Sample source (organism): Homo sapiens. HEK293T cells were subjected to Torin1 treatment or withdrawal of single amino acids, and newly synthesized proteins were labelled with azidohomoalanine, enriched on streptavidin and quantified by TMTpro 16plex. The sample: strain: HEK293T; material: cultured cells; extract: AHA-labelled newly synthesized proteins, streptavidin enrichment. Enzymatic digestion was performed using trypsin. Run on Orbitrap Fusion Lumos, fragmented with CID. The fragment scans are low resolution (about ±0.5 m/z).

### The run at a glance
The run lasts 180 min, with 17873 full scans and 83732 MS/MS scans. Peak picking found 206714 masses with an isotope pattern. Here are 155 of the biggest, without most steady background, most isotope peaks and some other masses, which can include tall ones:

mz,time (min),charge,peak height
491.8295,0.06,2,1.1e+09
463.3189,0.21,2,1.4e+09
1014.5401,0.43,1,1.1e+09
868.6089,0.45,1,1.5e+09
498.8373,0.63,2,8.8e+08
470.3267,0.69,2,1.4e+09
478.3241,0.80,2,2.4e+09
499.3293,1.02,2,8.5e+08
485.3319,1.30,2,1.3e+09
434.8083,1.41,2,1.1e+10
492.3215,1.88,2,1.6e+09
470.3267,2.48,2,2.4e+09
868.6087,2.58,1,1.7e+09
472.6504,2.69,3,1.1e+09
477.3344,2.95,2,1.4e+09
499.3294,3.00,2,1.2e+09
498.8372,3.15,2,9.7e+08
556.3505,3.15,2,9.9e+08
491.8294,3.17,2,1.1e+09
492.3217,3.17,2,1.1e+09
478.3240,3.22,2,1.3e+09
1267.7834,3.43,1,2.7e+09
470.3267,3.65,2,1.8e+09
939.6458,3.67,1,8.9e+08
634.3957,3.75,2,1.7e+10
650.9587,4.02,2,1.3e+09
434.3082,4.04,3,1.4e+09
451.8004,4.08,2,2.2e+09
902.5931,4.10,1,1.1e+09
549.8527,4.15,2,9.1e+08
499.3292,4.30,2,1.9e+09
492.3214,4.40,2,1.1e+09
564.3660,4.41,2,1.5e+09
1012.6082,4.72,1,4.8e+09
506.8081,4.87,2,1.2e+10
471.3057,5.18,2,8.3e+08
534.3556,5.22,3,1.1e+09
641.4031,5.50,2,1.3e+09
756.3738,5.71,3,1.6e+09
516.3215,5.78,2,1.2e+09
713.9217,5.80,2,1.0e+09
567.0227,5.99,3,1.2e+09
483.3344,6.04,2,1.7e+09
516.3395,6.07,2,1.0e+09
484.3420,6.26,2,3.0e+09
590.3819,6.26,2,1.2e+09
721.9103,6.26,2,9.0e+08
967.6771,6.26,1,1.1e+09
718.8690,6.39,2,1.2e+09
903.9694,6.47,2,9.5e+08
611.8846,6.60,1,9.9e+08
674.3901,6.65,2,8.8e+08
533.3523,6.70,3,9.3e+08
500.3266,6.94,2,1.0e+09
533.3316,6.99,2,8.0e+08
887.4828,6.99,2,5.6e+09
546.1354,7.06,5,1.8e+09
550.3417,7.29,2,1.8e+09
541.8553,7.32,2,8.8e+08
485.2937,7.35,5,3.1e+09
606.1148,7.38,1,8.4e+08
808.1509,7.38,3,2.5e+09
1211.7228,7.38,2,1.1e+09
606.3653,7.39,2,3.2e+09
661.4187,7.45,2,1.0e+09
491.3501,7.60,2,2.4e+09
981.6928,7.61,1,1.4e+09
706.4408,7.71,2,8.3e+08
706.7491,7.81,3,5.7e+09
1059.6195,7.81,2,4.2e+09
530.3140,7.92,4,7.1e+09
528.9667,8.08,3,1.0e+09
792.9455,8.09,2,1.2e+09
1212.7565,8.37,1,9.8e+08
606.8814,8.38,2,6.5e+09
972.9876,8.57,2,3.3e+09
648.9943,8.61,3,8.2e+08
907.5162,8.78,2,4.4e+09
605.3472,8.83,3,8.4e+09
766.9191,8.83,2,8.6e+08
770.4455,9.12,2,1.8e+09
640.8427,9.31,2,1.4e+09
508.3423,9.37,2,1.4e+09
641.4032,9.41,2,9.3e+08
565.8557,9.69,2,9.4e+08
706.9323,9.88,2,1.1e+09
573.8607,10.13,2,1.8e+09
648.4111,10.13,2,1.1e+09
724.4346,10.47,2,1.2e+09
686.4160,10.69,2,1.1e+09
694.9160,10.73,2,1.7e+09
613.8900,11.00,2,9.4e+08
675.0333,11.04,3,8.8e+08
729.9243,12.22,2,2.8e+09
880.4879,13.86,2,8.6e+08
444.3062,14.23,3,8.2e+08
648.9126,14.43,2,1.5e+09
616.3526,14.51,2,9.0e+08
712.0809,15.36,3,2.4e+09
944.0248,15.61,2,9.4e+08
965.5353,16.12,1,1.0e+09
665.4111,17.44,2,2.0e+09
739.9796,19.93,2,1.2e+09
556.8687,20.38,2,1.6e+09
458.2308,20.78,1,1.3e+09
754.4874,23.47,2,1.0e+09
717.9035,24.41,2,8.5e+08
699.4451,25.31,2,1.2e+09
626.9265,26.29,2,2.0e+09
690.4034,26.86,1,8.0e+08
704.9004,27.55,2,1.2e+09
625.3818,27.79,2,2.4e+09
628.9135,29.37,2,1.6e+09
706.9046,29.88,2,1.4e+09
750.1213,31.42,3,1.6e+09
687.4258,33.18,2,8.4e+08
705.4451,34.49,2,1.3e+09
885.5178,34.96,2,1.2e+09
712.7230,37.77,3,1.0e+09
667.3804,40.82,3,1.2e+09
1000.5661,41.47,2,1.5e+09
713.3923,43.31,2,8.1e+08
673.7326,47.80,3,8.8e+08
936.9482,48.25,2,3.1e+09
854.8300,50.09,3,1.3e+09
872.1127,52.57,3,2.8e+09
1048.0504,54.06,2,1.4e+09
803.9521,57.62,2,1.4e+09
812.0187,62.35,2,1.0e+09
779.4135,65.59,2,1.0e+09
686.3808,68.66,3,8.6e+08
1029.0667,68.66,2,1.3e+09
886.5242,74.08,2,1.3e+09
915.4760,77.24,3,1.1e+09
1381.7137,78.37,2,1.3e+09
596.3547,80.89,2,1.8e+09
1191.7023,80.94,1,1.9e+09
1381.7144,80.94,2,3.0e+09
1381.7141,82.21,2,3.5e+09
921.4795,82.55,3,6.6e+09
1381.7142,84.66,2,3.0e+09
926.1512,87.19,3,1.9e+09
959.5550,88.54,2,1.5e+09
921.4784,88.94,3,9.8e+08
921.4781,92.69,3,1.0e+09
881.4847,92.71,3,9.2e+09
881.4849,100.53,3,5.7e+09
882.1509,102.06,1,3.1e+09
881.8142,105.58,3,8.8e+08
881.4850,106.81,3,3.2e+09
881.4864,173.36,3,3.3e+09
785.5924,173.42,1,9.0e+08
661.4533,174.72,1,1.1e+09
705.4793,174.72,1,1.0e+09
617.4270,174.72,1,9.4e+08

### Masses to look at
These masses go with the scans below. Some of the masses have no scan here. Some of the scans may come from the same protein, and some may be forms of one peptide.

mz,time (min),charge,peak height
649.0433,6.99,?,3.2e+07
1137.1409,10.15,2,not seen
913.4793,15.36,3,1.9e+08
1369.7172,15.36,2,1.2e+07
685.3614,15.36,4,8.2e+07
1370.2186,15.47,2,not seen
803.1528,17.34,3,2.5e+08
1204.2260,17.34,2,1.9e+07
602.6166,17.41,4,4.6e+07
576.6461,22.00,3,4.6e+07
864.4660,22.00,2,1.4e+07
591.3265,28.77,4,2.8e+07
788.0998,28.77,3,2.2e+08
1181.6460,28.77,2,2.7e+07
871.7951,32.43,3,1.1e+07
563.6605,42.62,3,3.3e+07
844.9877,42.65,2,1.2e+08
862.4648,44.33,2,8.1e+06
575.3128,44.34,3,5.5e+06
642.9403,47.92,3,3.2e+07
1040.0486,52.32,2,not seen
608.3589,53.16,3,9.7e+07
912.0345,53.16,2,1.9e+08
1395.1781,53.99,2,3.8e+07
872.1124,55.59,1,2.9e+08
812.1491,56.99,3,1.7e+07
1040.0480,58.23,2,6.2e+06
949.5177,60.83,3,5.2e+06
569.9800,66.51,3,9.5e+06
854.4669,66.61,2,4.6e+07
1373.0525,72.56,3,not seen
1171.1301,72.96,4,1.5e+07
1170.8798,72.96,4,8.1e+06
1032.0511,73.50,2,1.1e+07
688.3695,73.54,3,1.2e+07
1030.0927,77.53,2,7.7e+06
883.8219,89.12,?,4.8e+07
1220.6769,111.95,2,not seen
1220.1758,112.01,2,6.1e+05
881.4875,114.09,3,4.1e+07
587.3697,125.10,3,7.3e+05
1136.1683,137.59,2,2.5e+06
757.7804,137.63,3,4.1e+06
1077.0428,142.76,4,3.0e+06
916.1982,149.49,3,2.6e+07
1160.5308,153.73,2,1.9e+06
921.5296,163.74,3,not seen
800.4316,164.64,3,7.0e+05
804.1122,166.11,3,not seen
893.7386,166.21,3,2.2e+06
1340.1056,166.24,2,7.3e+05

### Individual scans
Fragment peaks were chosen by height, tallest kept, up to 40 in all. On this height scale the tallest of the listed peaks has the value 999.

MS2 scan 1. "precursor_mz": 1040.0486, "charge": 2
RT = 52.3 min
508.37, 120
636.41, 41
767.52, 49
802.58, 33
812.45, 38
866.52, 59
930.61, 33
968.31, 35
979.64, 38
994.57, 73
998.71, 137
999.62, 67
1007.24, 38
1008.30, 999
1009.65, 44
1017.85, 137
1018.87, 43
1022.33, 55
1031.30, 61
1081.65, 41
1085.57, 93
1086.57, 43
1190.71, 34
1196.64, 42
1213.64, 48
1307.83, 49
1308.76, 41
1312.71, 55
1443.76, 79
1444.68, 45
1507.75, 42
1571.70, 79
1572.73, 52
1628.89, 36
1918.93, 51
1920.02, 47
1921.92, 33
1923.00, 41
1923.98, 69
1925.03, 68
Proposed peptide: (tmtpro)-M(ox)AIMVQSPMFDGK(tmtpro)
Confidence: 98%
Lower-ranked matches: -
Peak identities: y2 (508.37), b3 (636.41), b4 (767.52), b5 (866.52), b6 (994.57), y6 (998.71), y6 M+1 (999.62), precursor-H2O^2 (1031.30), b7 (1081.65), y7 (1085.57), y7 M+1 (1086.57), y8-NH3 (1196.64), y8 (1213.64), y9 (1312.71), y10 (1443.76), y10 M+1 (1444.68), b11 (1571.70), b11 M+1 (1572.73), b12 (1628.89)

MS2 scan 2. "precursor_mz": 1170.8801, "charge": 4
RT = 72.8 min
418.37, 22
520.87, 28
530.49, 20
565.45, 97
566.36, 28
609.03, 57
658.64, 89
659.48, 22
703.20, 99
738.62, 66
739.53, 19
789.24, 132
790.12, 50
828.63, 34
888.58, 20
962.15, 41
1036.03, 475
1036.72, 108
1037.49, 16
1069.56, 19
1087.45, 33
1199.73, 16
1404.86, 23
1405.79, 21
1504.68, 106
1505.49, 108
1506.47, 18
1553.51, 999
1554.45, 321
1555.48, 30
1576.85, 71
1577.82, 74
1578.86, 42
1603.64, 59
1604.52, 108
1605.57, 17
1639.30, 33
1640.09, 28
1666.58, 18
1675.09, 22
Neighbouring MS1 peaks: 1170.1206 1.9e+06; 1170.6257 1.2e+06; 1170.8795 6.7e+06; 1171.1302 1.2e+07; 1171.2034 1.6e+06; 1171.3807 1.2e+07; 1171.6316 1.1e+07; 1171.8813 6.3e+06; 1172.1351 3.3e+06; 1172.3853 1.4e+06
Proposed peptide: (tmtpro)-IFPPETSASVAATPPPSTASAPAAVNSSASADK(tmtpro)PLSNMK(tmtpro)
Confidence: 60%
Lower-ranked matches: -
Peak identities: b1 (418.37), b2 (565.45), b2 M+1 (566.36), b11^2 (703.20), b13^2 (789.24), b5 (888.58), y26^3 (1036.03), b11 (1404.86), b11 M+1 (1405.79), y25^2 (1504.68), b13 (1576.85), b13 M+1 (1577.82), y27^2 (1603.64), y28^2 (1639.30)

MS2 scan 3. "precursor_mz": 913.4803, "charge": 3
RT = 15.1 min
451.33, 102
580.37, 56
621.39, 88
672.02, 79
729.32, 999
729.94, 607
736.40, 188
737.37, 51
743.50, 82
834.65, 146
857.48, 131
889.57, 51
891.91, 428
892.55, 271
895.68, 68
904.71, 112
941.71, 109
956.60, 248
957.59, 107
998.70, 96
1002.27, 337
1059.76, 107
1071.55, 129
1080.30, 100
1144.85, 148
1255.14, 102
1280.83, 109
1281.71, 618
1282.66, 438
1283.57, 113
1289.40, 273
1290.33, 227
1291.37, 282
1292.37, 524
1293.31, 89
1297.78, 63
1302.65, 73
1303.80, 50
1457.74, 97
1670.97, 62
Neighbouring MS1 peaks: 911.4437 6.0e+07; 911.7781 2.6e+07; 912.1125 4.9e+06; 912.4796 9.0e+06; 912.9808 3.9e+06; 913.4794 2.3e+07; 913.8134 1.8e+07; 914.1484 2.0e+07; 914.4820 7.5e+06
Proposed peptide: (tmtpro)-GGSDDSSK(tmtpro)DPIDVNYEK(tmtpro)
Confidence: 99%
Lower-ranked matches: -
Peak identities: y1 (451.33), y2 (580.37), b4 (621.39), b8^2 (672.02), b9^2 (729.32), b5 (736.40), b5 M+1 (737.37), y3 (743.50), b11^2 (834.65), y4 (857.48), b12^2 (891.91), b13^2 (941.71), y5 (956.60), y5 M+1 (957.59), b14^2 (998.70), y12^2 (1002.27), y13^2 (1059.76), y6 (1071.55), b15^2 (1080.30), b16^2 (1144.85), y8 (1281.71), y8 M+1 (1282.66), b9 (1457.74)

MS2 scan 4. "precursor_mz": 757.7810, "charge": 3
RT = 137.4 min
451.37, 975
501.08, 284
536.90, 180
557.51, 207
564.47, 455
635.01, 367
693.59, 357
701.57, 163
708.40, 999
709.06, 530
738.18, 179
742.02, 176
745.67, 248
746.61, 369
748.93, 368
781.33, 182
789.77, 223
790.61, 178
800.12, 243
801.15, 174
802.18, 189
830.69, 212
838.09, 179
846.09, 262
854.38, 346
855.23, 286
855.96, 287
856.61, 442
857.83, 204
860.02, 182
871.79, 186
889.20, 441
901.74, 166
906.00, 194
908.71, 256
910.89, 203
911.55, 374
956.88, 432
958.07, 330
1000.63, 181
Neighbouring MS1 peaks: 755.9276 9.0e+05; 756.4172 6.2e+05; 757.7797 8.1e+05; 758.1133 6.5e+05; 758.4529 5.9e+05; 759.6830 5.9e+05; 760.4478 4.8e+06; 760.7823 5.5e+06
Proposed peptide: (tmtpro)-ILLGEVALGNMYELK(tmtpro)
Confidence: 99%
Lower-ranked matches: -
Peak identities: y1 (451.37), b7^2 (501.08), b8^2 (557.51), y2 (564.47), y3 (693.59), b4 (701.57), b11^2 (708.40), b5 (830.69), b13^2 (854.38), y4 (856.61), b7 (1000.63)

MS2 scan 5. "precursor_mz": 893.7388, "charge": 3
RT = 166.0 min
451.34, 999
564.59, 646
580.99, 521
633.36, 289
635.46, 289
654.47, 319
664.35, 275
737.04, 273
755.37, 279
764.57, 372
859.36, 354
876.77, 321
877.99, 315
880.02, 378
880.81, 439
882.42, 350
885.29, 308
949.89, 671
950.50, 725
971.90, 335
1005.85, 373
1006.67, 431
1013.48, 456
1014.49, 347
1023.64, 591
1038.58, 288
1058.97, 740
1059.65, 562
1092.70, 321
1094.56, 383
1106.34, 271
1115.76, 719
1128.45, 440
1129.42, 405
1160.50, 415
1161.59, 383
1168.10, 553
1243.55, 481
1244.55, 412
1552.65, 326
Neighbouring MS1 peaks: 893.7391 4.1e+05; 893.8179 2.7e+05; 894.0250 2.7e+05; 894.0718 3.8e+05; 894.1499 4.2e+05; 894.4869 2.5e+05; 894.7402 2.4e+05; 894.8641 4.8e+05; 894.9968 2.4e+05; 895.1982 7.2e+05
Proposed peptide: (tmtpro)-DPFSFDFFEDPFEDFFGNR
Confidence: 90%
Lower-ranked matches: -
Peak identities: y9^2 (564.59), b3 (664.35), y6 (755.37), b6 (1013.48), b6 M+1 (1014.49), y9 (1128.45), b7 (1160.50), b7 M+1 (1161.59), y10 (1243.55), y10 M+1 (1244.55)

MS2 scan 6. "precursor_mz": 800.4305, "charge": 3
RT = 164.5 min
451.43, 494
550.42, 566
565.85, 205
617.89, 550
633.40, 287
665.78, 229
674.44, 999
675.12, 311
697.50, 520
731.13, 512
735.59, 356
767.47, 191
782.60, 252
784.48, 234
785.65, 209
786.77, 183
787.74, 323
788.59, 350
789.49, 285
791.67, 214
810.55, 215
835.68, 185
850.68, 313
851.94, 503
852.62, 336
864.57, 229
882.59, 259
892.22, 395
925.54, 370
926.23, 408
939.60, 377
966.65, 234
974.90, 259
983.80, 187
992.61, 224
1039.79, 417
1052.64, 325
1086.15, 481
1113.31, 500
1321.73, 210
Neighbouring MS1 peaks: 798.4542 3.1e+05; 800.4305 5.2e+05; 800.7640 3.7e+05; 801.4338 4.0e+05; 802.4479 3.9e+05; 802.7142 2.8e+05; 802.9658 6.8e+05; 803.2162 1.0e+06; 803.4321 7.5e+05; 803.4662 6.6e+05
Proposed peptide: (tmtpro)-TSEIEGANQLLELFDLFR
Confidence: 90%
Lower-ranked matches: -
Peak identities: y4 (550.42), b9^2 (617.89), b10^2 (674.44), y5 (697.50), b11^2 (731.13), b4 (735.59), y6 (810.55), b13^2 (851.94), b5 (864.57), b14^2 (925.54), y7 (939.60), b7 (992.61), b16^2 (1039.79), y8 (1052.64), b17^2 (1113.31)

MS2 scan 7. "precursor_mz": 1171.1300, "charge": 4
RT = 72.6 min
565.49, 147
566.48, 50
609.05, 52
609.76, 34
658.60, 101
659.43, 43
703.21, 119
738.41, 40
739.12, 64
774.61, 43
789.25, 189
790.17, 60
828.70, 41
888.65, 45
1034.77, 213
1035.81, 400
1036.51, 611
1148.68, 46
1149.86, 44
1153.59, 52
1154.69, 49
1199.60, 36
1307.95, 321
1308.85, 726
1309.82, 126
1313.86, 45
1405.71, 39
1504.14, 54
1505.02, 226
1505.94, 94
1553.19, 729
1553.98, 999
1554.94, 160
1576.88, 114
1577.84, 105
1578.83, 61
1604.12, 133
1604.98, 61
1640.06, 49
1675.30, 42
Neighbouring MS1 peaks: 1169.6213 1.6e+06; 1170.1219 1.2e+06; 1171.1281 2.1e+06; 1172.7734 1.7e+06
Proposed peptide: (tmtpro)-IFPPETSASVAATPPPSTASAPAAVNSSASADK(tmtpro)PLSNMK(tmtpro) picked at isotope +1
Confidence: 20%
Lower-ranked matches: (tmtpro)-IFPPETSASVAATPPPSTASAPAAVN(deam)SSASADK(tmtpro)PLSNMK(tmtpro) (15%); (tmtpro)-IFPPETSASVAATPPPSTASAPAAVNSSASADK(tmtpro)PLSN(deam)MK(tmtpro) (15%)
Peak identities for the leading candidate: b2 (565.49), b2 M+1 (566.48), b11^2 (703.21), b13^2 (789.25), b5 (888.65), y26^3 (1035.81), y35^3 (1307.95), y25^2 (1504.14), y26^2 (1553.19), b13 (1576.88), b13 M+1 (1577.84)

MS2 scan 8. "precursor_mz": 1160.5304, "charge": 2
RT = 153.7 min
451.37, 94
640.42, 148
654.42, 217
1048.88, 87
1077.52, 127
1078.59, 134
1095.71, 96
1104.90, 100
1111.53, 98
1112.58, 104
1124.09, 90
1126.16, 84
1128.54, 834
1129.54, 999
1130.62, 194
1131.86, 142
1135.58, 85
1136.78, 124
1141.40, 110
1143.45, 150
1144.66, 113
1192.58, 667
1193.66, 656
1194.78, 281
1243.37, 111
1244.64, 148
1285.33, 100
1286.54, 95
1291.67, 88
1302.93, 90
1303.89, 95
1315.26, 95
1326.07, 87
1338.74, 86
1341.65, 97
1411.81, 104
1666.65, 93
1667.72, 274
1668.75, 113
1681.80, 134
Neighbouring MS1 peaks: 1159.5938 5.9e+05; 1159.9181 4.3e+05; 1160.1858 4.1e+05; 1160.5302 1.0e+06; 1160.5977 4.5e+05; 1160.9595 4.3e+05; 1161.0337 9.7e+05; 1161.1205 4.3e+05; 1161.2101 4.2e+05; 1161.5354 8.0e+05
Proposed peptide: (tmtpro)-SFDFFEDPFEDFFGNR
Confidence: 85%
Lower-ranked matches: -
Peak identities: y5 (640.42), b3 (654.42), b6 (1077.52), y9-NH3 (1111.53), y9 (1128.54), b7 (1192.58), y13 (1666.65)

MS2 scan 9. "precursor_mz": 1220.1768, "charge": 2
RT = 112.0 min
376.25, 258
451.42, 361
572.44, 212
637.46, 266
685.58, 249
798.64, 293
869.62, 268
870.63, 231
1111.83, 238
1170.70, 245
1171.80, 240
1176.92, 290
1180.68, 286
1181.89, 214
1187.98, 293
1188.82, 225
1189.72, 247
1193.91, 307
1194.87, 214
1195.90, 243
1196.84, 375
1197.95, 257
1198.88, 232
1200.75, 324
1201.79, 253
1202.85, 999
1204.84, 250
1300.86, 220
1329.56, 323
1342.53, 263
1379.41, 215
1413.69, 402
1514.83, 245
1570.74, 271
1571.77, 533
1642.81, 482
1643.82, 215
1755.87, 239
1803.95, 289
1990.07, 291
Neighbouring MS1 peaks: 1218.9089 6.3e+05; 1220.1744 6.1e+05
Proposed peptide: (tmtpro)-APVLLAGTADGNTWMWK(tmtpro)
Confidence: 90%
Lower-ranked matches: -
Peak identities: b1 (376.25), y1 (451.42), b3 (572.44), y2 (637.46), b4 (685.58), b5 (798.64), b6 (869.62), b10-H2O (1195.90), y11 (1570.74)

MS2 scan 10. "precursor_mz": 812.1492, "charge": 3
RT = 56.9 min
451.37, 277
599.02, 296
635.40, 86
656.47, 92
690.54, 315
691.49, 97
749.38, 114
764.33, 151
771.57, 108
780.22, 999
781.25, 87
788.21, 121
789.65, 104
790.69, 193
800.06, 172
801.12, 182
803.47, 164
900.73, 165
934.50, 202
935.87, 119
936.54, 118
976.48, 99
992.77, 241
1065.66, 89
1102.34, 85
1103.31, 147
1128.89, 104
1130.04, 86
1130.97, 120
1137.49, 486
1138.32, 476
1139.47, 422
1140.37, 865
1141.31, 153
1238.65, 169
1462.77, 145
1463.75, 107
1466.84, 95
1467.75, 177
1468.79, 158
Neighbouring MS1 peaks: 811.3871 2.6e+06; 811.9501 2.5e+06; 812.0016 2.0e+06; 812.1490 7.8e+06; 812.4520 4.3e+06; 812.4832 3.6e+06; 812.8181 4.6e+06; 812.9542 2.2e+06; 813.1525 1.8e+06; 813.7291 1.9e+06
Proposed peptide: (tmtpro)-GFSLLATEDK(tmtpro)EALK(tmtpro)
Confidence: 99%
Lower-ranked matches: -
Peak identities: y1 (451.37), y5^2 (599.02), y3 (635.40), y6^2 (656.47), y4 (764.33), y8^2 (771.57), b11^2 (900.73), b12^2 (935.87), b7-H2O (976.48), b13^2 (992.77), b9 (1238.65)

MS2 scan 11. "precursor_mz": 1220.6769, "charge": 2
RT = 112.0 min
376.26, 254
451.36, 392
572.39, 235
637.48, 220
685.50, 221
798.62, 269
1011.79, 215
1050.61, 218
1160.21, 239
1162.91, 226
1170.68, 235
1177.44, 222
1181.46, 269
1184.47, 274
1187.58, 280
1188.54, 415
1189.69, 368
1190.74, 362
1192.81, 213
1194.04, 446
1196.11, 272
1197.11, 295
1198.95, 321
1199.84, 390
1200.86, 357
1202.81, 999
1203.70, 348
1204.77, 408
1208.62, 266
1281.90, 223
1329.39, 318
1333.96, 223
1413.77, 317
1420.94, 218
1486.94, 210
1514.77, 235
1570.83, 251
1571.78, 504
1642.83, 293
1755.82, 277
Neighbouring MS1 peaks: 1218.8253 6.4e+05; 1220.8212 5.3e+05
Against scan 9, this peptide measures about 1.00 Da heavier. The peaks in common include scan 9's b1, b3, b4, b5, y1 and y2.
Proposed peptide: (tmtpro)-APVLLAGTADGN(deam)TWMWK(tmtpro)
Confidence: 80%
Lower-ranked matches: -
Peak identities: b1 (376.26), y1 (451.36), b3 (572.39), y2 (637.48), b4 (685.50), b5 (798.62), y6 (1170.68), y9 (1413.77), b13 (1486.94), y10 (1514.77), y11 (1571.78), y12 (1642.83), y13 (1755.82)

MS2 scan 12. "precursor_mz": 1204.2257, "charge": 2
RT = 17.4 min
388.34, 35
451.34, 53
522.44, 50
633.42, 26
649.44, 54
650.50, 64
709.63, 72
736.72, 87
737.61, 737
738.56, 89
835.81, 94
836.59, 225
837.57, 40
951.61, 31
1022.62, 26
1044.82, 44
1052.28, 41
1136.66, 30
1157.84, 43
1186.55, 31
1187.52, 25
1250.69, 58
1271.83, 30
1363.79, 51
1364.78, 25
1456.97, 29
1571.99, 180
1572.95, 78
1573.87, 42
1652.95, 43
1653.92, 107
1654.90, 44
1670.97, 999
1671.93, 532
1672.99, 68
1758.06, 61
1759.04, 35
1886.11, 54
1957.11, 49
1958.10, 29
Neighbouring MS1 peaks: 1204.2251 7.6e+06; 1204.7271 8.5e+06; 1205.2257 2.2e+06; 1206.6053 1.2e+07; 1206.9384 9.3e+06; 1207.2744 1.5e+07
Proposed peptide: (tmtpro)-K(tmtpro)PPLLNNADSVQAK(tmtpro)
Confidence: 99%
Lower-ranked matches: -
Peak identities: y1 (451.34), y2 (522.44), y3-NH3 (633.42), y3 (650.50), a1 (709.63), b1 (737.61), b1 M+1 (738.56), y13^2 (835.81), y5 (836.59), y5 M+1 (837.57), y6 (951.61), y7 (1022.62), b4 (1044.82), y8 (1136.66), b5 (1157.84), y9 (1250.69), b6 (1271.83), y10 (1363.79), y10 M+1 (1364.78), b8 (1456.97), b9 (1571.99), b9 M+1 (1572.95), y13-H2O (1652.95), y13-NH3 (1653.92), y13-NH3 M+1 (1654.90), y13 (1670.97), y13 M+1 (1671.93), b11 (1758.06), b11 M+1 (1759.04), b12 (1886.11), b13 (1957.11), b13 M+1 (1958.10)

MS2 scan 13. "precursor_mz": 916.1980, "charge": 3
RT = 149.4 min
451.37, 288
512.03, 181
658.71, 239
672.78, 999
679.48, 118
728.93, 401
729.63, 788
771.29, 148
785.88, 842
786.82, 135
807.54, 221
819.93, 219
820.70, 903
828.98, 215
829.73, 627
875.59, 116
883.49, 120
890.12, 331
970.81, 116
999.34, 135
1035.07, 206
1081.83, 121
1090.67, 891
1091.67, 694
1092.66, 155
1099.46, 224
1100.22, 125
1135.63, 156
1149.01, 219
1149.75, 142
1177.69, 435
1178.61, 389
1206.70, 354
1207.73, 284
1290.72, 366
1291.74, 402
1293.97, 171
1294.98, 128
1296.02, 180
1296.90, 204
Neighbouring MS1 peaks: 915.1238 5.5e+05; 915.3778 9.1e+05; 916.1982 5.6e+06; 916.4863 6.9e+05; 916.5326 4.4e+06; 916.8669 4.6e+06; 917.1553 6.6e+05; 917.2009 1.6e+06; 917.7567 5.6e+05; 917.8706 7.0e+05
Proposed peptide: (tmtpro)-SLQELFLAHILSPWGAEVK(tmtpro)
Confidence: 99%
Lower-ranked matches: -
Peak identities: y1 (451.37), b6^2 (512.03), b9^2 (672.78), y3 (679.48), b10^2 (728.93), y11^2 (771.29), b11^2 or y18^3 (785.88), y5 (807.54), b12-H2O^2 (819.93), b12^2 (828.98), b5 (875.59), b14^2 (970.81), b15^2 (999.34), b16^2 (1035.07), y7 (1090.67), y7 M+1 (1091.67), b17^2 (1099.46), b7 (1135.63), b18^2 (1149.01), y8 (1177.69), y8 M+1 (1178.61), b8 (1206.70), b8 M+1 (1207.73), y9 (1290.72)

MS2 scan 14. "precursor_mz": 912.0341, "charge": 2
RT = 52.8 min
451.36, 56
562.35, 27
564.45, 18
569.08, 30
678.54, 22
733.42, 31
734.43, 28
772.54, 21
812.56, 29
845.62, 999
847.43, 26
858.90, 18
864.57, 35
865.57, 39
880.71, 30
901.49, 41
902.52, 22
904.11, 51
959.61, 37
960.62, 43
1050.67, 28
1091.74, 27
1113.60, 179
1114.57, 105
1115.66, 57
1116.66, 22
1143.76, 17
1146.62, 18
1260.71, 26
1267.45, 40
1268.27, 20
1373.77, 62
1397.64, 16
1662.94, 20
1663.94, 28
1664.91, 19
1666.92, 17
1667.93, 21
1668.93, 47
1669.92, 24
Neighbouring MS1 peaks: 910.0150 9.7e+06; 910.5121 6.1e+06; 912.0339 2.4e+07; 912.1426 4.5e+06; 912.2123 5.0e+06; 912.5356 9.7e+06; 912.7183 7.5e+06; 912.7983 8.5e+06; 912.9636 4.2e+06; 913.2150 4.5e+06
Proposed peptide: (tmtpro)-AQNDLIWNIK(tmtpro)
Confidence: 90%
Lower-ranked matches: -
Peak identities: y1 (451.36), y2 (564.45), y3 (678.54), b4 (733.42), y4-NH3 (847.43), y4 (864.57), b6 (959.61), y5-NH3 (960.62)

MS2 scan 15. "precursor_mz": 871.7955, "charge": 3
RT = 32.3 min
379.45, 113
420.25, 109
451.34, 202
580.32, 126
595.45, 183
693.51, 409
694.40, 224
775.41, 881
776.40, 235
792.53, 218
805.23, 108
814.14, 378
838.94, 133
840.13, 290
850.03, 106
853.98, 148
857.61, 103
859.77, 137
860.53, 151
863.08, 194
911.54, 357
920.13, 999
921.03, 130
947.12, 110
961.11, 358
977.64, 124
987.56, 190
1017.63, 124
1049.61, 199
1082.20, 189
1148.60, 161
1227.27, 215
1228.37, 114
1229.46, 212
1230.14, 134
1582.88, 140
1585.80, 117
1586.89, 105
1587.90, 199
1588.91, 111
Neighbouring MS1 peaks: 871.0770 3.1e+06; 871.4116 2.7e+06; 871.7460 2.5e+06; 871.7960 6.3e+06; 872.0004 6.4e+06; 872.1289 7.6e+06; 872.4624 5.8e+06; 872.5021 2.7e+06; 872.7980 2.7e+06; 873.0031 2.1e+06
Proposed peptide: (tmtpro)-GGAAVDPDSGLEH(ox)SAHVLEK(tmtpro)
Confidence: 20%
Lower-ranked matches: (tmtpro)-GGAAVDPDSGLEHSAH(ox)VLEK(tmtpro) (20%)
Too few site-determining ions to place the modification firmly.
Peak identities for the leading candidate: y1 (451.34), y2 (580.32), y3 (693.51), y3 M+1 (694.40), b6 (775.41), b6 M+1 (776.40), y4 (792.53), y12^2 (814.14), b16^2 (911.54), y14^2 (920.13), b17^2 (961.11), y15^2 (977.64), b8 (987.56), b18^2 (1017.63), b19^2 (1082.20)

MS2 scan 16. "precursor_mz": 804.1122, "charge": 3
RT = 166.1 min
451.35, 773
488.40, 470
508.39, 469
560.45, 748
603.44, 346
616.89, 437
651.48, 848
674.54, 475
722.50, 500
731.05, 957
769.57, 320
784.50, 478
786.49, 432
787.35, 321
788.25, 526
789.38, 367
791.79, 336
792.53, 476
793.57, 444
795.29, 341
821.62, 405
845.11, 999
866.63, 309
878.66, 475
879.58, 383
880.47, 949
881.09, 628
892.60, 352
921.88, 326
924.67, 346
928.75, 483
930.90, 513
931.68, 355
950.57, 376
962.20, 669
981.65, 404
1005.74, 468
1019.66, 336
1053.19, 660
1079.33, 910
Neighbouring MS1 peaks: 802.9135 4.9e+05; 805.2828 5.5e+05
Proposed peptide: (tmtpro)-VEMLDNLLDIEVAYSLLR
Confidence: 90%
Lower-ranked matches: -
Peak identities: y4 (488.40), y5 (651.48), b9^2 (674.54), y6 (722.50), b10^2 (731.05), y7 (821.62), b12^2 (845.11), b13^2 (880.47), b5 (892.60), y8 (950.57), b14^2 (962.20), b15^2 (1005.74)

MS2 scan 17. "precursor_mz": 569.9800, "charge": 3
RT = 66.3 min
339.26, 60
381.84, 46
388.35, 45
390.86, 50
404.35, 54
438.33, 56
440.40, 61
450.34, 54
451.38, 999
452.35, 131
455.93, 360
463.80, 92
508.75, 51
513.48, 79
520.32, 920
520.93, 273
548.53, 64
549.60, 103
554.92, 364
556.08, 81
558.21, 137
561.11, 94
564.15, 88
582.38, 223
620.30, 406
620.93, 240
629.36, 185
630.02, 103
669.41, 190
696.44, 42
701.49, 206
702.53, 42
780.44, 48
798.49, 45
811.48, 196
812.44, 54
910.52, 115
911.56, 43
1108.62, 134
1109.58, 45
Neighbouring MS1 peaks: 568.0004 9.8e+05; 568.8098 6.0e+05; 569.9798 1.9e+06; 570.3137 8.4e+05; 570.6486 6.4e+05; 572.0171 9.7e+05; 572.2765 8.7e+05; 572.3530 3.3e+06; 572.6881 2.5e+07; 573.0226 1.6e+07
Proposed peptide: (tmtpro)-MIFDVESMK(tmtpro)
Confidence: 99%
Lower-ranked matches: -
Peak identities: y4-H2O^2 (390.86), y5-H2O^2 (440.40), y1 (451.38), y1 M+1 (452.35), b5^2 (455.93), b6^2 (520.32), b7-H2O^2 (554.92), y2 (582.38), b8-H2O^2 (620.30), b8^2 (629.36), y3 (669.41), b3 (696.44), y4-H2O (780.44), y4 (798.49), b4 (811.48), b4 M+1 (812.44), b5 (910.52), b5 M+1 (911.56), b7-H2O (1108.62), b7-H2O M+1 (1109.58)

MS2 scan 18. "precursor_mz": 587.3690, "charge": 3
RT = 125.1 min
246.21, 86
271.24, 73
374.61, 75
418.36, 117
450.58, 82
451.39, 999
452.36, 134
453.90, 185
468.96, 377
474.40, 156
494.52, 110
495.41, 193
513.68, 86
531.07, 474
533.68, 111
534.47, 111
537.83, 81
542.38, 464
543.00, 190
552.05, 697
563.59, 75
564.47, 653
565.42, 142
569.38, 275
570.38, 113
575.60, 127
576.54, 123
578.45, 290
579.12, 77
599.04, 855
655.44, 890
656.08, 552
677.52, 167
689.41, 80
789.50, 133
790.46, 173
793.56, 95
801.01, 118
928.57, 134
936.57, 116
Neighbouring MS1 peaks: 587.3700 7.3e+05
Proposed peptide: (tmtpro)-DGSIHRLIIK(tmtpro)
Confidence: 60%
Lower-ranked matches: -
Peak identities: y1 (451.39), y1 M+1 (452.36), y6^2 or b7^2 (542.38), y2 (564.47), y2 M+1 (565.42), y7^2 or b8^2 (599.04), b9^2 (655.44), y3 or b4 (677.52), y4 (790.46)

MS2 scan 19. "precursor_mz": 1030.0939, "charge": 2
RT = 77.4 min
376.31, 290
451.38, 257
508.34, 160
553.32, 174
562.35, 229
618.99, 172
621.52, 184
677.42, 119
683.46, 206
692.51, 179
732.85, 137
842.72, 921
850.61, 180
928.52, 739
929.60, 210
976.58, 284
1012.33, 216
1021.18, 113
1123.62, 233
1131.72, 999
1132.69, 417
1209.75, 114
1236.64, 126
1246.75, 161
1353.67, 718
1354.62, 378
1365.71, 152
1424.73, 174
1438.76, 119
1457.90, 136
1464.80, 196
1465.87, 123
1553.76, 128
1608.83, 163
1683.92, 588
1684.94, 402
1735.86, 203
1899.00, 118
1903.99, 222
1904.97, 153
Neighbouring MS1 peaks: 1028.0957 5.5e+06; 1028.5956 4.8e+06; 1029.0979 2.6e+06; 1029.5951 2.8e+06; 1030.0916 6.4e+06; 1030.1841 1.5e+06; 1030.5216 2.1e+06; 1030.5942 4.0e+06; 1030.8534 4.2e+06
Proposed peptide: (tmtpro)-APGPWDPLASAAGLK(tmtpro)
Confidence: 99%
Lower-ranked matches: -
Peak identities: b1 (376.31), y1 (451.38), y3 (621.52), y4 (692.51), y14^2 (842.72), y6 (850.61), b6 (928.52), b6 M+1 (929.60), precursor-H2O^2 (1021.18), y9 (1131.72), y9 M+1 (1132.69), b9 (1209.75), y10 (1246.75), b12 (1438.76), b14 (1608.83), y14 (1683.92), y14 M+1 (1684.94)

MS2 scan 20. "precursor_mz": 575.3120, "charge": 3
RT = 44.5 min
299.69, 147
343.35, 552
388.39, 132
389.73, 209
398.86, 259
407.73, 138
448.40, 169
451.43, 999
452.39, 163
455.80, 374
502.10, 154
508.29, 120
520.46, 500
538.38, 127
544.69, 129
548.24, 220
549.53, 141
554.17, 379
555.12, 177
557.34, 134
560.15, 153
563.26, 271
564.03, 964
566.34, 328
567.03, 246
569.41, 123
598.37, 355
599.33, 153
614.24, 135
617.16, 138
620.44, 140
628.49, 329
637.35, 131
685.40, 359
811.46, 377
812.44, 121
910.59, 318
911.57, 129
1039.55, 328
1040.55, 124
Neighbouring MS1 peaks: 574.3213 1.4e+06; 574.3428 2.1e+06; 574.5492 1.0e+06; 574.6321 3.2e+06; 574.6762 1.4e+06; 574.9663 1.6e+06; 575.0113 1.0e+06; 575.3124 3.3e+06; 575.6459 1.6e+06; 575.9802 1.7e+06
Against scan 17, the neutral mass is about 16.00 Da heavier. The peaks in common include that scan's b4, b5, b5^2, b6^2 and y1. Moved by the same mass, divided by the ion's charge: scan 17's b8^2 to 637.35, y2 to 598.37, y3 to 685.40.
Proposed peptide: (tmtpro)-MIFDVESM(ox)K(tmtpro)
Confidence: 99%
Lower-ranked matches: -
Peak identities: y2^2 (299.69), y3^2 (343.35), y4-H2O^2 (398.86), y4^2 (407.73), y5-H2O^2 (448.40), y1 (451.43), y1 M+1 (452.39), b5^2 (455.80), b6^2 (520.46), b7^2 (564.03), precursor-H2O^3 (569.41), y2 (598.37), y2 M+1 (599.33), b8-H2O^2 (628.49), b8^2 (637.35), y3 (685.40), b4 (811.46), b4 M+1 (812.44), b5 (910.59), b5 M+1 (911.57), b6 (1039.55), b6 M+1 (1040.55)

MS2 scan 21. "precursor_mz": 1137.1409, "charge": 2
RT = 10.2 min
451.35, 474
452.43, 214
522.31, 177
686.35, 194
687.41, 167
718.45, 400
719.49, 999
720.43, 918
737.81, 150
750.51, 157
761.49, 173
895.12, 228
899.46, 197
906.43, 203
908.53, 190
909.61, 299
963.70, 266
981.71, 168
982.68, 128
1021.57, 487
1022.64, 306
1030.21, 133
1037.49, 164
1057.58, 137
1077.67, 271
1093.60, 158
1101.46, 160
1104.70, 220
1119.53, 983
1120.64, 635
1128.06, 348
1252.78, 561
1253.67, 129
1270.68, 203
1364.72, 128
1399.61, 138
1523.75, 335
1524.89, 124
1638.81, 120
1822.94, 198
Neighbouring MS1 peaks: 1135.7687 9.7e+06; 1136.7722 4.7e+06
Proposed peptide: (tmtpro)-K(tmtpro)GDEVDGVDEVAK(tmtpro)
Confidence: 99%
Lower-ranked matches: -
Peak identities: y1 (451.35), y2 (522.31), y4 (750.51), b3 (909.61), y7 (1021.57), y7 M+1 (1022.64), y8-NH3 or b5-H2O (1119.53), precursor-H2O^2 (1128.06), b6 (1252.78), b6 M+1 (1253.67), y10 (1364.72), b9 (1523.75), b9 M+1 (1524.89), b12 (1822.94)

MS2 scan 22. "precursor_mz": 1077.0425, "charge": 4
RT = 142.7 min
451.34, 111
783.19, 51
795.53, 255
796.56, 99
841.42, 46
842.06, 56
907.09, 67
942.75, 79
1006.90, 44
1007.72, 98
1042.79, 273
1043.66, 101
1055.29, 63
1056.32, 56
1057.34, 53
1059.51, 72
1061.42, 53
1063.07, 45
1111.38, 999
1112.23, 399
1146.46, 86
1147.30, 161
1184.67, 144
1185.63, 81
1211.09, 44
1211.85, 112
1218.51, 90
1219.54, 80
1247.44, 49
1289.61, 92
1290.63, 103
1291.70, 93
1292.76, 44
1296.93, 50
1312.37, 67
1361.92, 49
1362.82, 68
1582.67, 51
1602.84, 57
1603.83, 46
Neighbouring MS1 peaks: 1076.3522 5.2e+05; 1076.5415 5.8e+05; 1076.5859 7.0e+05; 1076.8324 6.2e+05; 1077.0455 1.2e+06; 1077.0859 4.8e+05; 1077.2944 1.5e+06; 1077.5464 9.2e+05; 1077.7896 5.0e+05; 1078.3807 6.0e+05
Proposed peptide: (tmtpro)-NYNVPYEPDSVVMAEAPPGVETDLIDVGFTDDVK(tmtpro) picked at isotope +1
Confidence: 85%
Lower-ranked matches: -
Peak identities: y1 (451.34), b4 (795.53), b4 M+1 (796.56), b16^2 (1042.79), y18^2 (1111.38), y19^2 (1146.46), y8 or b7 (1184.67), y20^2 (1211.09), y22^2 (1312.37), y23^2 (1361.92), b11 (1582.67)

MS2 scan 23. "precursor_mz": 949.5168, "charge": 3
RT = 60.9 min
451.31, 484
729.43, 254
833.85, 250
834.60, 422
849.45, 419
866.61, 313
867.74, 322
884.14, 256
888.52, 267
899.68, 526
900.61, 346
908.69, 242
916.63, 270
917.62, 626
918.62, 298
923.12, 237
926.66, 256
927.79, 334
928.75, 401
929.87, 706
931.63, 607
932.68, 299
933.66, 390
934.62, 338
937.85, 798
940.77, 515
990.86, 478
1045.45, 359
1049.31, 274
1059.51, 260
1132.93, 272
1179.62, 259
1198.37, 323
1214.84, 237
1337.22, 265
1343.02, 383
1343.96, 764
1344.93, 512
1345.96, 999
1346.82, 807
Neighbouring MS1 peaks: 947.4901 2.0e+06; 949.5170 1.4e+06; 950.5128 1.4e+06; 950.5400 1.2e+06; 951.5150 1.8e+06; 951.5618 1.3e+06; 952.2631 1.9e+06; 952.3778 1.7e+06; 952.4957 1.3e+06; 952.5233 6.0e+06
Proposed peptide: (tmtpro)-LEQ(deam)MPSK(tmtpro)EDAIEHFMK(tmtpro)
Confidence: 50%
Lower-ranked matches: (tmtpro)-LEQMPSK(tmtpro)EDAIEHFMK(tmtpro) picked at isotope +1 (15%)
Either deamidation, or the instrument picked a heavier isotope.
Peak identities for the leading candidate: y1 (451.31), y3 (729.43), b9^2 (834.60), y4 (866.61), b11^2 (926.66), y10^2 (928.75), b12^2 (990.86), b13^2 (1059.51), b14^2 (1132.93), y7 (1179.62), b15^2 (1198.37)

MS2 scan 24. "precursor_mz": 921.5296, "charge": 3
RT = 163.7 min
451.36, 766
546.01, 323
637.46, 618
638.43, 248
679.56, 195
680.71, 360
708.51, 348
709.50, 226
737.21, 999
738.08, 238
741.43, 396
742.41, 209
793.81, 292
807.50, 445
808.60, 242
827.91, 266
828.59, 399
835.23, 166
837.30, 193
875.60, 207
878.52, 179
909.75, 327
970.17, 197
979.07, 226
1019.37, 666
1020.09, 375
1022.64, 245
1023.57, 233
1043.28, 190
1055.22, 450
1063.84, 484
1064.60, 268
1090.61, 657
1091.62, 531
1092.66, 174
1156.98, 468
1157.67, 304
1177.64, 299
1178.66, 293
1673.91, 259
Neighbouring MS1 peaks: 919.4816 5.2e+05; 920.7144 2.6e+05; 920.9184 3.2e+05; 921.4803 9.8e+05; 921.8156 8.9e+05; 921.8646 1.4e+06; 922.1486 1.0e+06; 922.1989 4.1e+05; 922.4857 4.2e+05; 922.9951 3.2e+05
Against scan 13, this peptide measures about 15.99 Da heavier. Shared peaks include that scan's b5, y1, y3, y5, y7 and y8. Moved by the same mass, divided by the ion's charge: that scan's b9^2 to 680.71, b10^2 to 737.21, b12^2 to 837.30, b18^2 to 1156.98.
Proposed peptide: (tmtpro)-SLQELFLAH(ox)ILSPWGAEVK(tmtpro)
Confidence: 70%
Lower-ranked matches: -
Peak identities: y1 (451.36), y7^2 (546.01), y3 (679.56), b9^2 (680.71), b10^2 (737.21), b11^2 (793.81), y5 (807.50), y5 M+1 (808.60), b12-H2O^2 (827.91), b12^2 (837.30), b5 (875.60), b6 (1022.64), y7 (1090.61), y7 M+1 (1091.62), b18^2 (1156.98), y8 (1177.64)

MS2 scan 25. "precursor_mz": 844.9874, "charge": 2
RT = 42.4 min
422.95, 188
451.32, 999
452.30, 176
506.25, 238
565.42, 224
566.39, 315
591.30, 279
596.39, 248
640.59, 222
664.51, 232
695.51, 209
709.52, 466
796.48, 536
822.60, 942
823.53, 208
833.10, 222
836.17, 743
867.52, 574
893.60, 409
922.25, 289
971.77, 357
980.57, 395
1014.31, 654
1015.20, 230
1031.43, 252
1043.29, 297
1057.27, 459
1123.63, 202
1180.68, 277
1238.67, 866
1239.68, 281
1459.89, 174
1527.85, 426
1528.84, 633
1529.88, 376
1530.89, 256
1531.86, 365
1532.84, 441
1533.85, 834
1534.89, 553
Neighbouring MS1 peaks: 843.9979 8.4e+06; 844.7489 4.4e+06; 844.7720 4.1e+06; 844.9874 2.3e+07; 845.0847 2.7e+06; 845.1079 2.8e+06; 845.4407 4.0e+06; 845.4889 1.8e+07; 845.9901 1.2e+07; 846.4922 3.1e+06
Proposed peptide: (tmtpro)-GFSLLATEDK(tmtpro)
Confidence: 99%
Lower-ranked matches: -
Peak identities: y1 (451.32), y1 M+1 (452.30), y2 (566.39), y8^2 (591.30), b3 (596.39), y9^2 (664.51), y3 (695.51), b4 (709.52), y4 (796.48), b5 (822.60), b5 M+1 (823.53), precursor-H2O^2 (836.17), y5 (867.52), b6 (893.60), y6 (980.57), b8 (1123.63), y8 (1180.68), b9 (1238.67), b9 M+1 (1239.68)

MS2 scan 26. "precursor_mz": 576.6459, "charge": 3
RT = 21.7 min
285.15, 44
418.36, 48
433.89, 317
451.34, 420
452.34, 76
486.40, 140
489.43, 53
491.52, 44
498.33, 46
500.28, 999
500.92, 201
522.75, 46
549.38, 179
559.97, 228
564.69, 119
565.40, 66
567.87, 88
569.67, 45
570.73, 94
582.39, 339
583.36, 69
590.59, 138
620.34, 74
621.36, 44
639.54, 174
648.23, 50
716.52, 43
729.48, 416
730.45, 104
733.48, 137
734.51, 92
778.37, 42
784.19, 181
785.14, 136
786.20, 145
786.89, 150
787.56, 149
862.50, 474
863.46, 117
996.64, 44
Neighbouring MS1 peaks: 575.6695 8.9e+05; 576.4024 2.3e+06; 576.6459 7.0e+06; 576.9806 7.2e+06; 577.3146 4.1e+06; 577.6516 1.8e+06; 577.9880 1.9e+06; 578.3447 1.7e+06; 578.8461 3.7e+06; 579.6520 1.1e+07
Proposed peptide: (tmtpro)-EDAIEHFMK(tmtpro)
Confidence: 99%
Lower-ranked matches: -
Peak identities: y4^2 (433.89), y1 (451.34), y1 M+1 (452.34), y5-H2O^2 (489.43), b6-H2O^2 (491.52), y5^2 (498.33), b6^2 (500.28), b2 (549.38), precursor-H2O^3 (570.73), y2 (582.39), y2 M+1 (583.36), y7^2 (590.59), b3 (620.34), b8^2 (639.54), y3 (729.48), y3 M+1 (730.45), b4 (733.48), b5 (862.50), b5 M+1 (863.46)

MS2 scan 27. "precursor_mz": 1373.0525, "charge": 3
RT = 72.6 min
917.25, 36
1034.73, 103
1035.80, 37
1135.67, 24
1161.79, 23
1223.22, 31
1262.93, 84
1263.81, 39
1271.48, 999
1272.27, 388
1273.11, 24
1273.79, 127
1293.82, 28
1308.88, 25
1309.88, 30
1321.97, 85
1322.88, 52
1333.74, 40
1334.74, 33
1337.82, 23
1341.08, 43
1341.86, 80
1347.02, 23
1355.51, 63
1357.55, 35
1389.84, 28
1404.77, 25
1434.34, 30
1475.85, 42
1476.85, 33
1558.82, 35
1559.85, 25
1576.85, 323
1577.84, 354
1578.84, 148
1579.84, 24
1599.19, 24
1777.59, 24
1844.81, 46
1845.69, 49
Proposed peptide: (tmtpro)-IFPPETSASVAATPPPSTASAPAAVNSSASADK(tmtpro)PLSN
Confidence: 60%
Lower-ranked matches: -
Peak identities: y8 (1135.67), b24^2 (1262.93), y24^2 (1271.48), y10 (1293.82), y25^2 (1321.97), b10 (1333.74), b10 M+1 (1334.74), y26^2 (1357.55), b11 (1404.77), b12 (1475.85), b13-H2O (1558.82), b13-H2O M+1 (1559.85), b13 (1576.85), b13 M+1 (1577.84), b33^2 (1844.81)

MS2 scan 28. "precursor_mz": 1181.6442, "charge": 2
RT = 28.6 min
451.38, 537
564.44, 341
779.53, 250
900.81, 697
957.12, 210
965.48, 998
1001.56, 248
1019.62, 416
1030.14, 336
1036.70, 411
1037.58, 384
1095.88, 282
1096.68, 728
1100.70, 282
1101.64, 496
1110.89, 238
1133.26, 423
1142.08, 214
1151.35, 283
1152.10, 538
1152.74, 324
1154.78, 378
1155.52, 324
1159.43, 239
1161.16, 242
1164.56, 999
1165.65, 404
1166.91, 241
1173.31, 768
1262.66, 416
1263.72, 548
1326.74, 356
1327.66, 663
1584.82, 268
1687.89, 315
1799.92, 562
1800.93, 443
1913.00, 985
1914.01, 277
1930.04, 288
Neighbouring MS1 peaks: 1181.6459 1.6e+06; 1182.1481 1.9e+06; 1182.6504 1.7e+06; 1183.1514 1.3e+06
Proposed peptide: (tmtpro)-EELGFRPEYSASQLK(tmtpro)
Confidence: 99%
Lower-ranked matches: -
Peak identities: y1 (451.38), y2 (564.44), y4 (779.53), y13^2 (900.81), y14^2 (965.48), b6-NH3 (1019.62), b6 (1036.70), y7 (1100.70), b8 (1262.66), y9 (1326.74), y13 (1799.92), y13 M+1 (1800.93)

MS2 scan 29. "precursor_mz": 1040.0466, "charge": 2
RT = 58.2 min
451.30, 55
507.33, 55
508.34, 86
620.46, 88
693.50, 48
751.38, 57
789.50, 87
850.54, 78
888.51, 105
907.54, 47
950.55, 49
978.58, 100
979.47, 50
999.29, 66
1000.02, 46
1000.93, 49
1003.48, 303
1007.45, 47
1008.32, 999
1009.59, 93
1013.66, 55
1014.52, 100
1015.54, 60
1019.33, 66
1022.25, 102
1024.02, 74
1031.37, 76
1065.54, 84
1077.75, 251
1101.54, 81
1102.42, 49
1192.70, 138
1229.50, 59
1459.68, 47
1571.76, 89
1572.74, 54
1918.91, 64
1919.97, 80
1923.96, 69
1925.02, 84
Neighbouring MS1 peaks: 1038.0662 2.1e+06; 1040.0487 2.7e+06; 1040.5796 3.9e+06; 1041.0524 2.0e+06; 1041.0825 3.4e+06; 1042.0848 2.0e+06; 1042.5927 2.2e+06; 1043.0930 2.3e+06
Proposed peptide: (tmtpro)-MAIMVQSPM(ox)FDGK(tmtpro)
Confidence: 99%
Lower-ranked matches: -
Peak identities: y1 (451.30), b2 (507.33), y2 (508.34), b3 (620.46), b4 (751.38), b5 (850.54), a6 (950.55), b6 (978.58), b6 M+1 (979.47), y6 (1014.52), y6 M+1 (1015.54), b7 (1065.54), y7 (1101.54), y7 M+1 (1102.42), y8 (1229.50), y10 (1459.68), b11 (1571.76)

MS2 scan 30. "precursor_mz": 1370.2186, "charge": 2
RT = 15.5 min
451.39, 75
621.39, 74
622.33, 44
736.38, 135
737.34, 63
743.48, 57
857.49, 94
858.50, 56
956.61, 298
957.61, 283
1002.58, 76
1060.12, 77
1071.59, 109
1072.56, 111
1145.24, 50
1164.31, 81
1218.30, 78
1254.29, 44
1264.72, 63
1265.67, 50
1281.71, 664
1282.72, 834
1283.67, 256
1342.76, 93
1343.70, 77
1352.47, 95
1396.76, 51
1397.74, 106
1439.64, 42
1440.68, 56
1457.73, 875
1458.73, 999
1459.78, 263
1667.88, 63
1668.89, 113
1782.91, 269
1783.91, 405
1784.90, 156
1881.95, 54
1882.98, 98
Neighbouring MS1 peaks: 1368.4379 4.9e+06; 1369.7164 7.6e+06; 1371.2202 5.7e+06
Against scan 3, the neutral mass is about 1.00 Da heavier. Shared peaks include that scan's b4, b5, b9, b16^2, y1, y3, y12^2 and y13^2.
Proposed peptide: (tmtpro)-GGSDDSSK(tmtpro)DPIDVN(deam)YEK(tmtpro)
Confidence: 65%
Lower-ranked matches: (tmtpro)-GGSDDSSK(tmtpro)DPIDVNYEK(tmtpro) picked at isotope +1 (25%)
Either deamidation, or the instrument picked a heavier isotope.
Peak identities for the leading candidate: y1 (451.39), b4 (621.39), b5 (736.38), b5 M+1 (737.34), y3 (743.48), y4 (858.50), y12^2 (1002.58), y13^2 (1060.12), b15-H2O^2 (1071.59), y6 (1072.56), b16^2 (1145.24), y8-H2O (1264.72), y8 (1282.72), y8 M+1 (1283.67), b8 (1342.76), b8 M+1 (1343.70), y9 (1397.74), b9-H2O (1439.64), b9-NH3 (1440.68), b9 (1457.73), b9 M+1 (1458.73), b11 (1667.88), b12 (1782.91), b13 (1881.95)

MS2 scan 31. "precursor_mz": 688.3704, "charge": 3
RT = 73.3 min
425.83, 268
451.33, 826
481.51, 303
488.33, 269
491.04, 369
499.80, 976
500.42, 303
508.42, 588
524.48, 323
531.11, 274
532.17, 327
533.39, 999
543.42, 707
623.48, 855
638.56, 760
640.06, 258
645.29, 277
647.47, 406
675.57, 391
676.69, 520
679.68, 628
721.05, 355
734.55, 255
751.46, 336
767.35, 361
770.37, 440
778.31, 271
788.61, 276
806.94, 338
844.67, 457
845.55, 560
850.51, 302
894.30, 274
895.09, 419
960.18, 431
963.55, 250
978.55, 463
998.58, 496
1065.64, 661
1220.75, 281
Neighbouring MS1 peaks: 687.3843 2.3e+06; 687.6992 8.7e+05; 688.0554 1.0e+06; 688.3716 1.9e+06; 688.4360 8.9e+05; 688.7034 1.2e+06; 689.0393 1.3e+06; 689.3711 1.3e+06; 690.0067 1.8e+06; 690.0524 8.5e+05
Relative to scan 29, the neutral mass is about 15.99 Da lighter. Recurring here: scan 29's b4, b5, b6, b7, y1 and y2. Shifted by that mass: that scan's y6 to 998.58.
Proposed peptide: (tmtpro)-MAIMVQSPMFDGK(tmtpro)
Confidence: 99%
Lower-ranked matches: -
Peak identities: b5^2 (425.83), y1 (451.33), y6^2 (499.80), y2 (508.42), b7-H2O^2 (524.48), b7^2 (533.39), y7^2 (543.42), y3 (623.48), b9-H2O^2 (638.56), b9^2 (647.47), b10^2 (721.05), b4 (751.46), y4 (770.37), b11^2 (778.31), b12^2 (806.94), b5 (850.51), b6 (978.55), y6 (998.58), b7 (1065.64)

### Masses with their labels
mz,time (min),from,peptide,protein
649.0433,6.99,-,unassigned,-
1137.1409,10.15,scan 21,(tmtpro)-K(tmtpro)GDEVDGVDEVAK(tmtpro),PARP1
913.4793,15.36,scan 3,(tmtpro)-GGSDDSSK(tmtpro)DPIDVNYEK(tmtpro),PARP1
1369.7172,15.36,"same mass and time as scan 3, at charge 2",(tmtpro)-GGSDDSSK(tmtpro)DPIDVNYEK(tmtpro),PARP1
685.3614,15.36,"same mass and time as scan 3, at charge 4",(tmtpro)-GGSDDSSK(tmtpro)DPIDVNYEK(tmtpro),PARP1
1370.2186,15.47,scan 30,(tmtpro)-GGSDDSSK(tmtpro)DPIDVN(deam)YEK(tmtpro) (uncertain),PARP1
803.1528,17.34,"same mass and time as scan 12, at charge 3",(tmtpro)-K(tmtpro)PPLLNNADSVQAK(tmtpro),PARP1
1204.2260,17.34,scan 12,(tmtpro)-K(tmtpro)PPLLNNADSVQAK(tmtpro),PARP1
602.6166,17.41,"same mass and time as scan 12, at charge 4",(tmtpro)-K(tmtpro)PPLLNNADSVQAK(tmtpro),PARP1
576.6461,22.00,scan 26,(tmtpro)-EDAIEHFMK(tmtpro),PARP1
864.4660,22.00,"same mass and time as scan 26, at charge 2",(tmtpro)-EDAIEHFMK(tmtpro),PARP1
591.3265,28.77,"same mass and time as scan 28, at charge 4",(tmtpro)-EELGFRPEYSASQLK(tmtpro),PARP1
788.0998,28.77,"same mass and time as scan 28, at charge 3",(tmtpro)-EELGFRPEYSASQLK(tmtpro),PARP1
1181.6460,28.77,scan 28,(tmtpro)-EELGFRPEYSASQLK(tmtpro),PARP1
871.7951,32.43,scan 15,(tmtpro)-GGAAVDPDSGLEH(ox)SAHVLEK(tmtpro) (only a guess),"PARP1, if the peptide is right"
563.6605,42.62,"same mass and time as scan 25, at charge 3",(tmtpro)-GFSLLATEDK(tmtpro),PARP1
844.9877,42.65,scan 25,(tmtpro)-GFSLLATEDK(tmtpro),PARP1
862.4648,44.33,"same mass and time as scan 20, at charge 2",(tmtpro)-MIFDVESM(ox)K(tmtpro),PARP1
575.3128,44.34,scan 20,(tmtpro)-MIFDVESM(ox)K(tmtpro),PARP1
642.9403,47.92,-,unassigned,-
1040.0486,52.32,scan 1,(tmtpro)-M(ox)AIMVQSPMFDGK(tmtpro),PARP1
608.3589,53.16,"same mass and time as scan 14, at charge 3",(tmtpro)-AQNDLIWNIK(tmtpro),PARP1
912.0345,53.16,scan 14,(tmtpro)-AQNDLIWNIK(tmtpro),PARP1
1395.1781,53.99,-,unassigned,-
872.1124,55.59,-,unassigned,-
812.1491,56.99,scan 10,(tmtpro)-GFSLLATEDK(tmtpro)EALK(tmtpro),PARP1
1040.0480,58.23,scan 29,(tmtpro)-MAIMVQSPM(ox)FDGK(tmtpro),PARP1
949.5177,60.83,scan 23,(tmtpro)-LEQ(deam)MPSK(tmtpro)EDAIEHFMK(tmtpro) (only a guess),"PARP1, if the peptide is right"
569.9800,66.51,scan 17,(tmtpro)-MIFDVESMK(tmtpro),PARP1
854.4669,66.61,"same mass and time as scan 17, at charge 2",(tmtpro)-MIFDVESMK(tmtpro),PARP1
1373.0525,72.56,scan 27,(tmtpro)-IFPPETSASVAATPPPSTASAPAAVNSSASADK(tmtpro)PLSN (uncertain),"PARP1, if the peptide is right"
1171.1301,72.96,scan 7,(tmtpro)-IFPPETSASVAATPPPSTASAPAAVNSSASADK(tmtpro)PLSNMK(tmtpro) picked at isotope +1 (only a guess),"PARP1, if the peptide is right"
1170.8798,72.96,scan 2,(tmtpro)-IFPPETSASVAATPPPSTASAPAAVNSSASADK(tmtpro)PLSNMK(tmtpro) (uncertain),"PARP1, if the peptide is right"
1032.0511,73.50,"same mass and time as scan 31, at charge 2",(tmtpro)-MAIMVQSPMFDGK(tmtpro),PARP1
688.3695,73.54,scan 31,(tmtpro)-MAIMVQSPMFDGK(tmtpro),PARP1
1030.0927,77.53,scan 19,(tmtpro)-APGPWDPLASAAGLK(tmtpro),DNAJB6
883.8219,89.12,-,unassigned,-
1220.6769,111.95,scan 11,(tmtpro)-APVLLAGTADGN(deam)TWMWK(tmtpro) (uncertain),"AAMP, if the peptide is right"
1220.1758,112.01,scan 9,(tmtpro)-APVLLAGTADGNTWMWK(tmtpro),AAMP
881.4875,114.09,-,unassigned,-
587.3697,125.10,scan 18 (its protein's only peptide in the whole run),(tmtpro)-DGSIHRLIIK(tmtpro) (uncertain),"TTN, if the peptide is right (rests on one peptide)"
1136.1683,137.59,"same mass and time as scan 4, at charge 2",(tmtpro)-ILLGEVALGNMYELK(tmtpro),PARP1
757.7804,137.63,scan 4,(tmtpro)-ILLGEVALGNMYELK(tmtpro),PARP1
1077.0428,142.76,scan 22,(tmtpro)-NYNVPYEPDSVVMAEAPPGVETDLIDVGFTDDVK(tmtpro) picked at isotope +1,IST1
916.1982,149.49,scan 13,(tmtpro)-SLQELFLAHILSPWGAEVK(tmtpro),PARP1
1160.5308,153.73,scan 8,(tmtpro)-SFDFFEDPFEDFFGNR,DNAJB6
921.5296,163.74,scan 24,(tmtpro)-SLQELFLAH(ox)ILSPWGAEVK(tmtpro) (uncertain),"PARP1, if the peptide is right"
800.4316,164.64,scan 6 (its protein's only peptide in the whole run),(tmtpro)-TSEIEGANQLLELFDLFR,MDP1 (rests on one peptide)
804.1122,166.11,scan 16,(tmtpro)-VEMLDNLLDIEVAYSLLR,PARP1
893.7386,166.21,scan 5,(tmtpro)-DPFSFDFFEDPFEDFFGNR,DNAJB6
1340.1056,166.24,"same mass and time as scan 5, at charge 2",(tmtpro)-DPFSFDFFEDPFEDFFGNR,DNAJB6

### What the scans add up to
- Scans 1, 3, 4, 10, 12, 13, 14, 16, 17, 20, 21, 25, 26, 28, 29, 30 and 31: 13 peptides of Poly [ADP-ribose] polymerase 1 (PARP1, P09874). These scans cover residues 35-47, 168-196, 209-221, 240-249, 468-486, 608-616, 675-683, 748-796 and 919-933 of its 1014 residues. Scans 2, 7, 15, 23, 24 and 27 may belong here too.
- Scans 5, 8 and 19: 3 peptides of DnaJ homolog subfamily B member 6 (DNAJB6, O75190). These scans cover residues 108-126 and 288-302 of its 326 residues.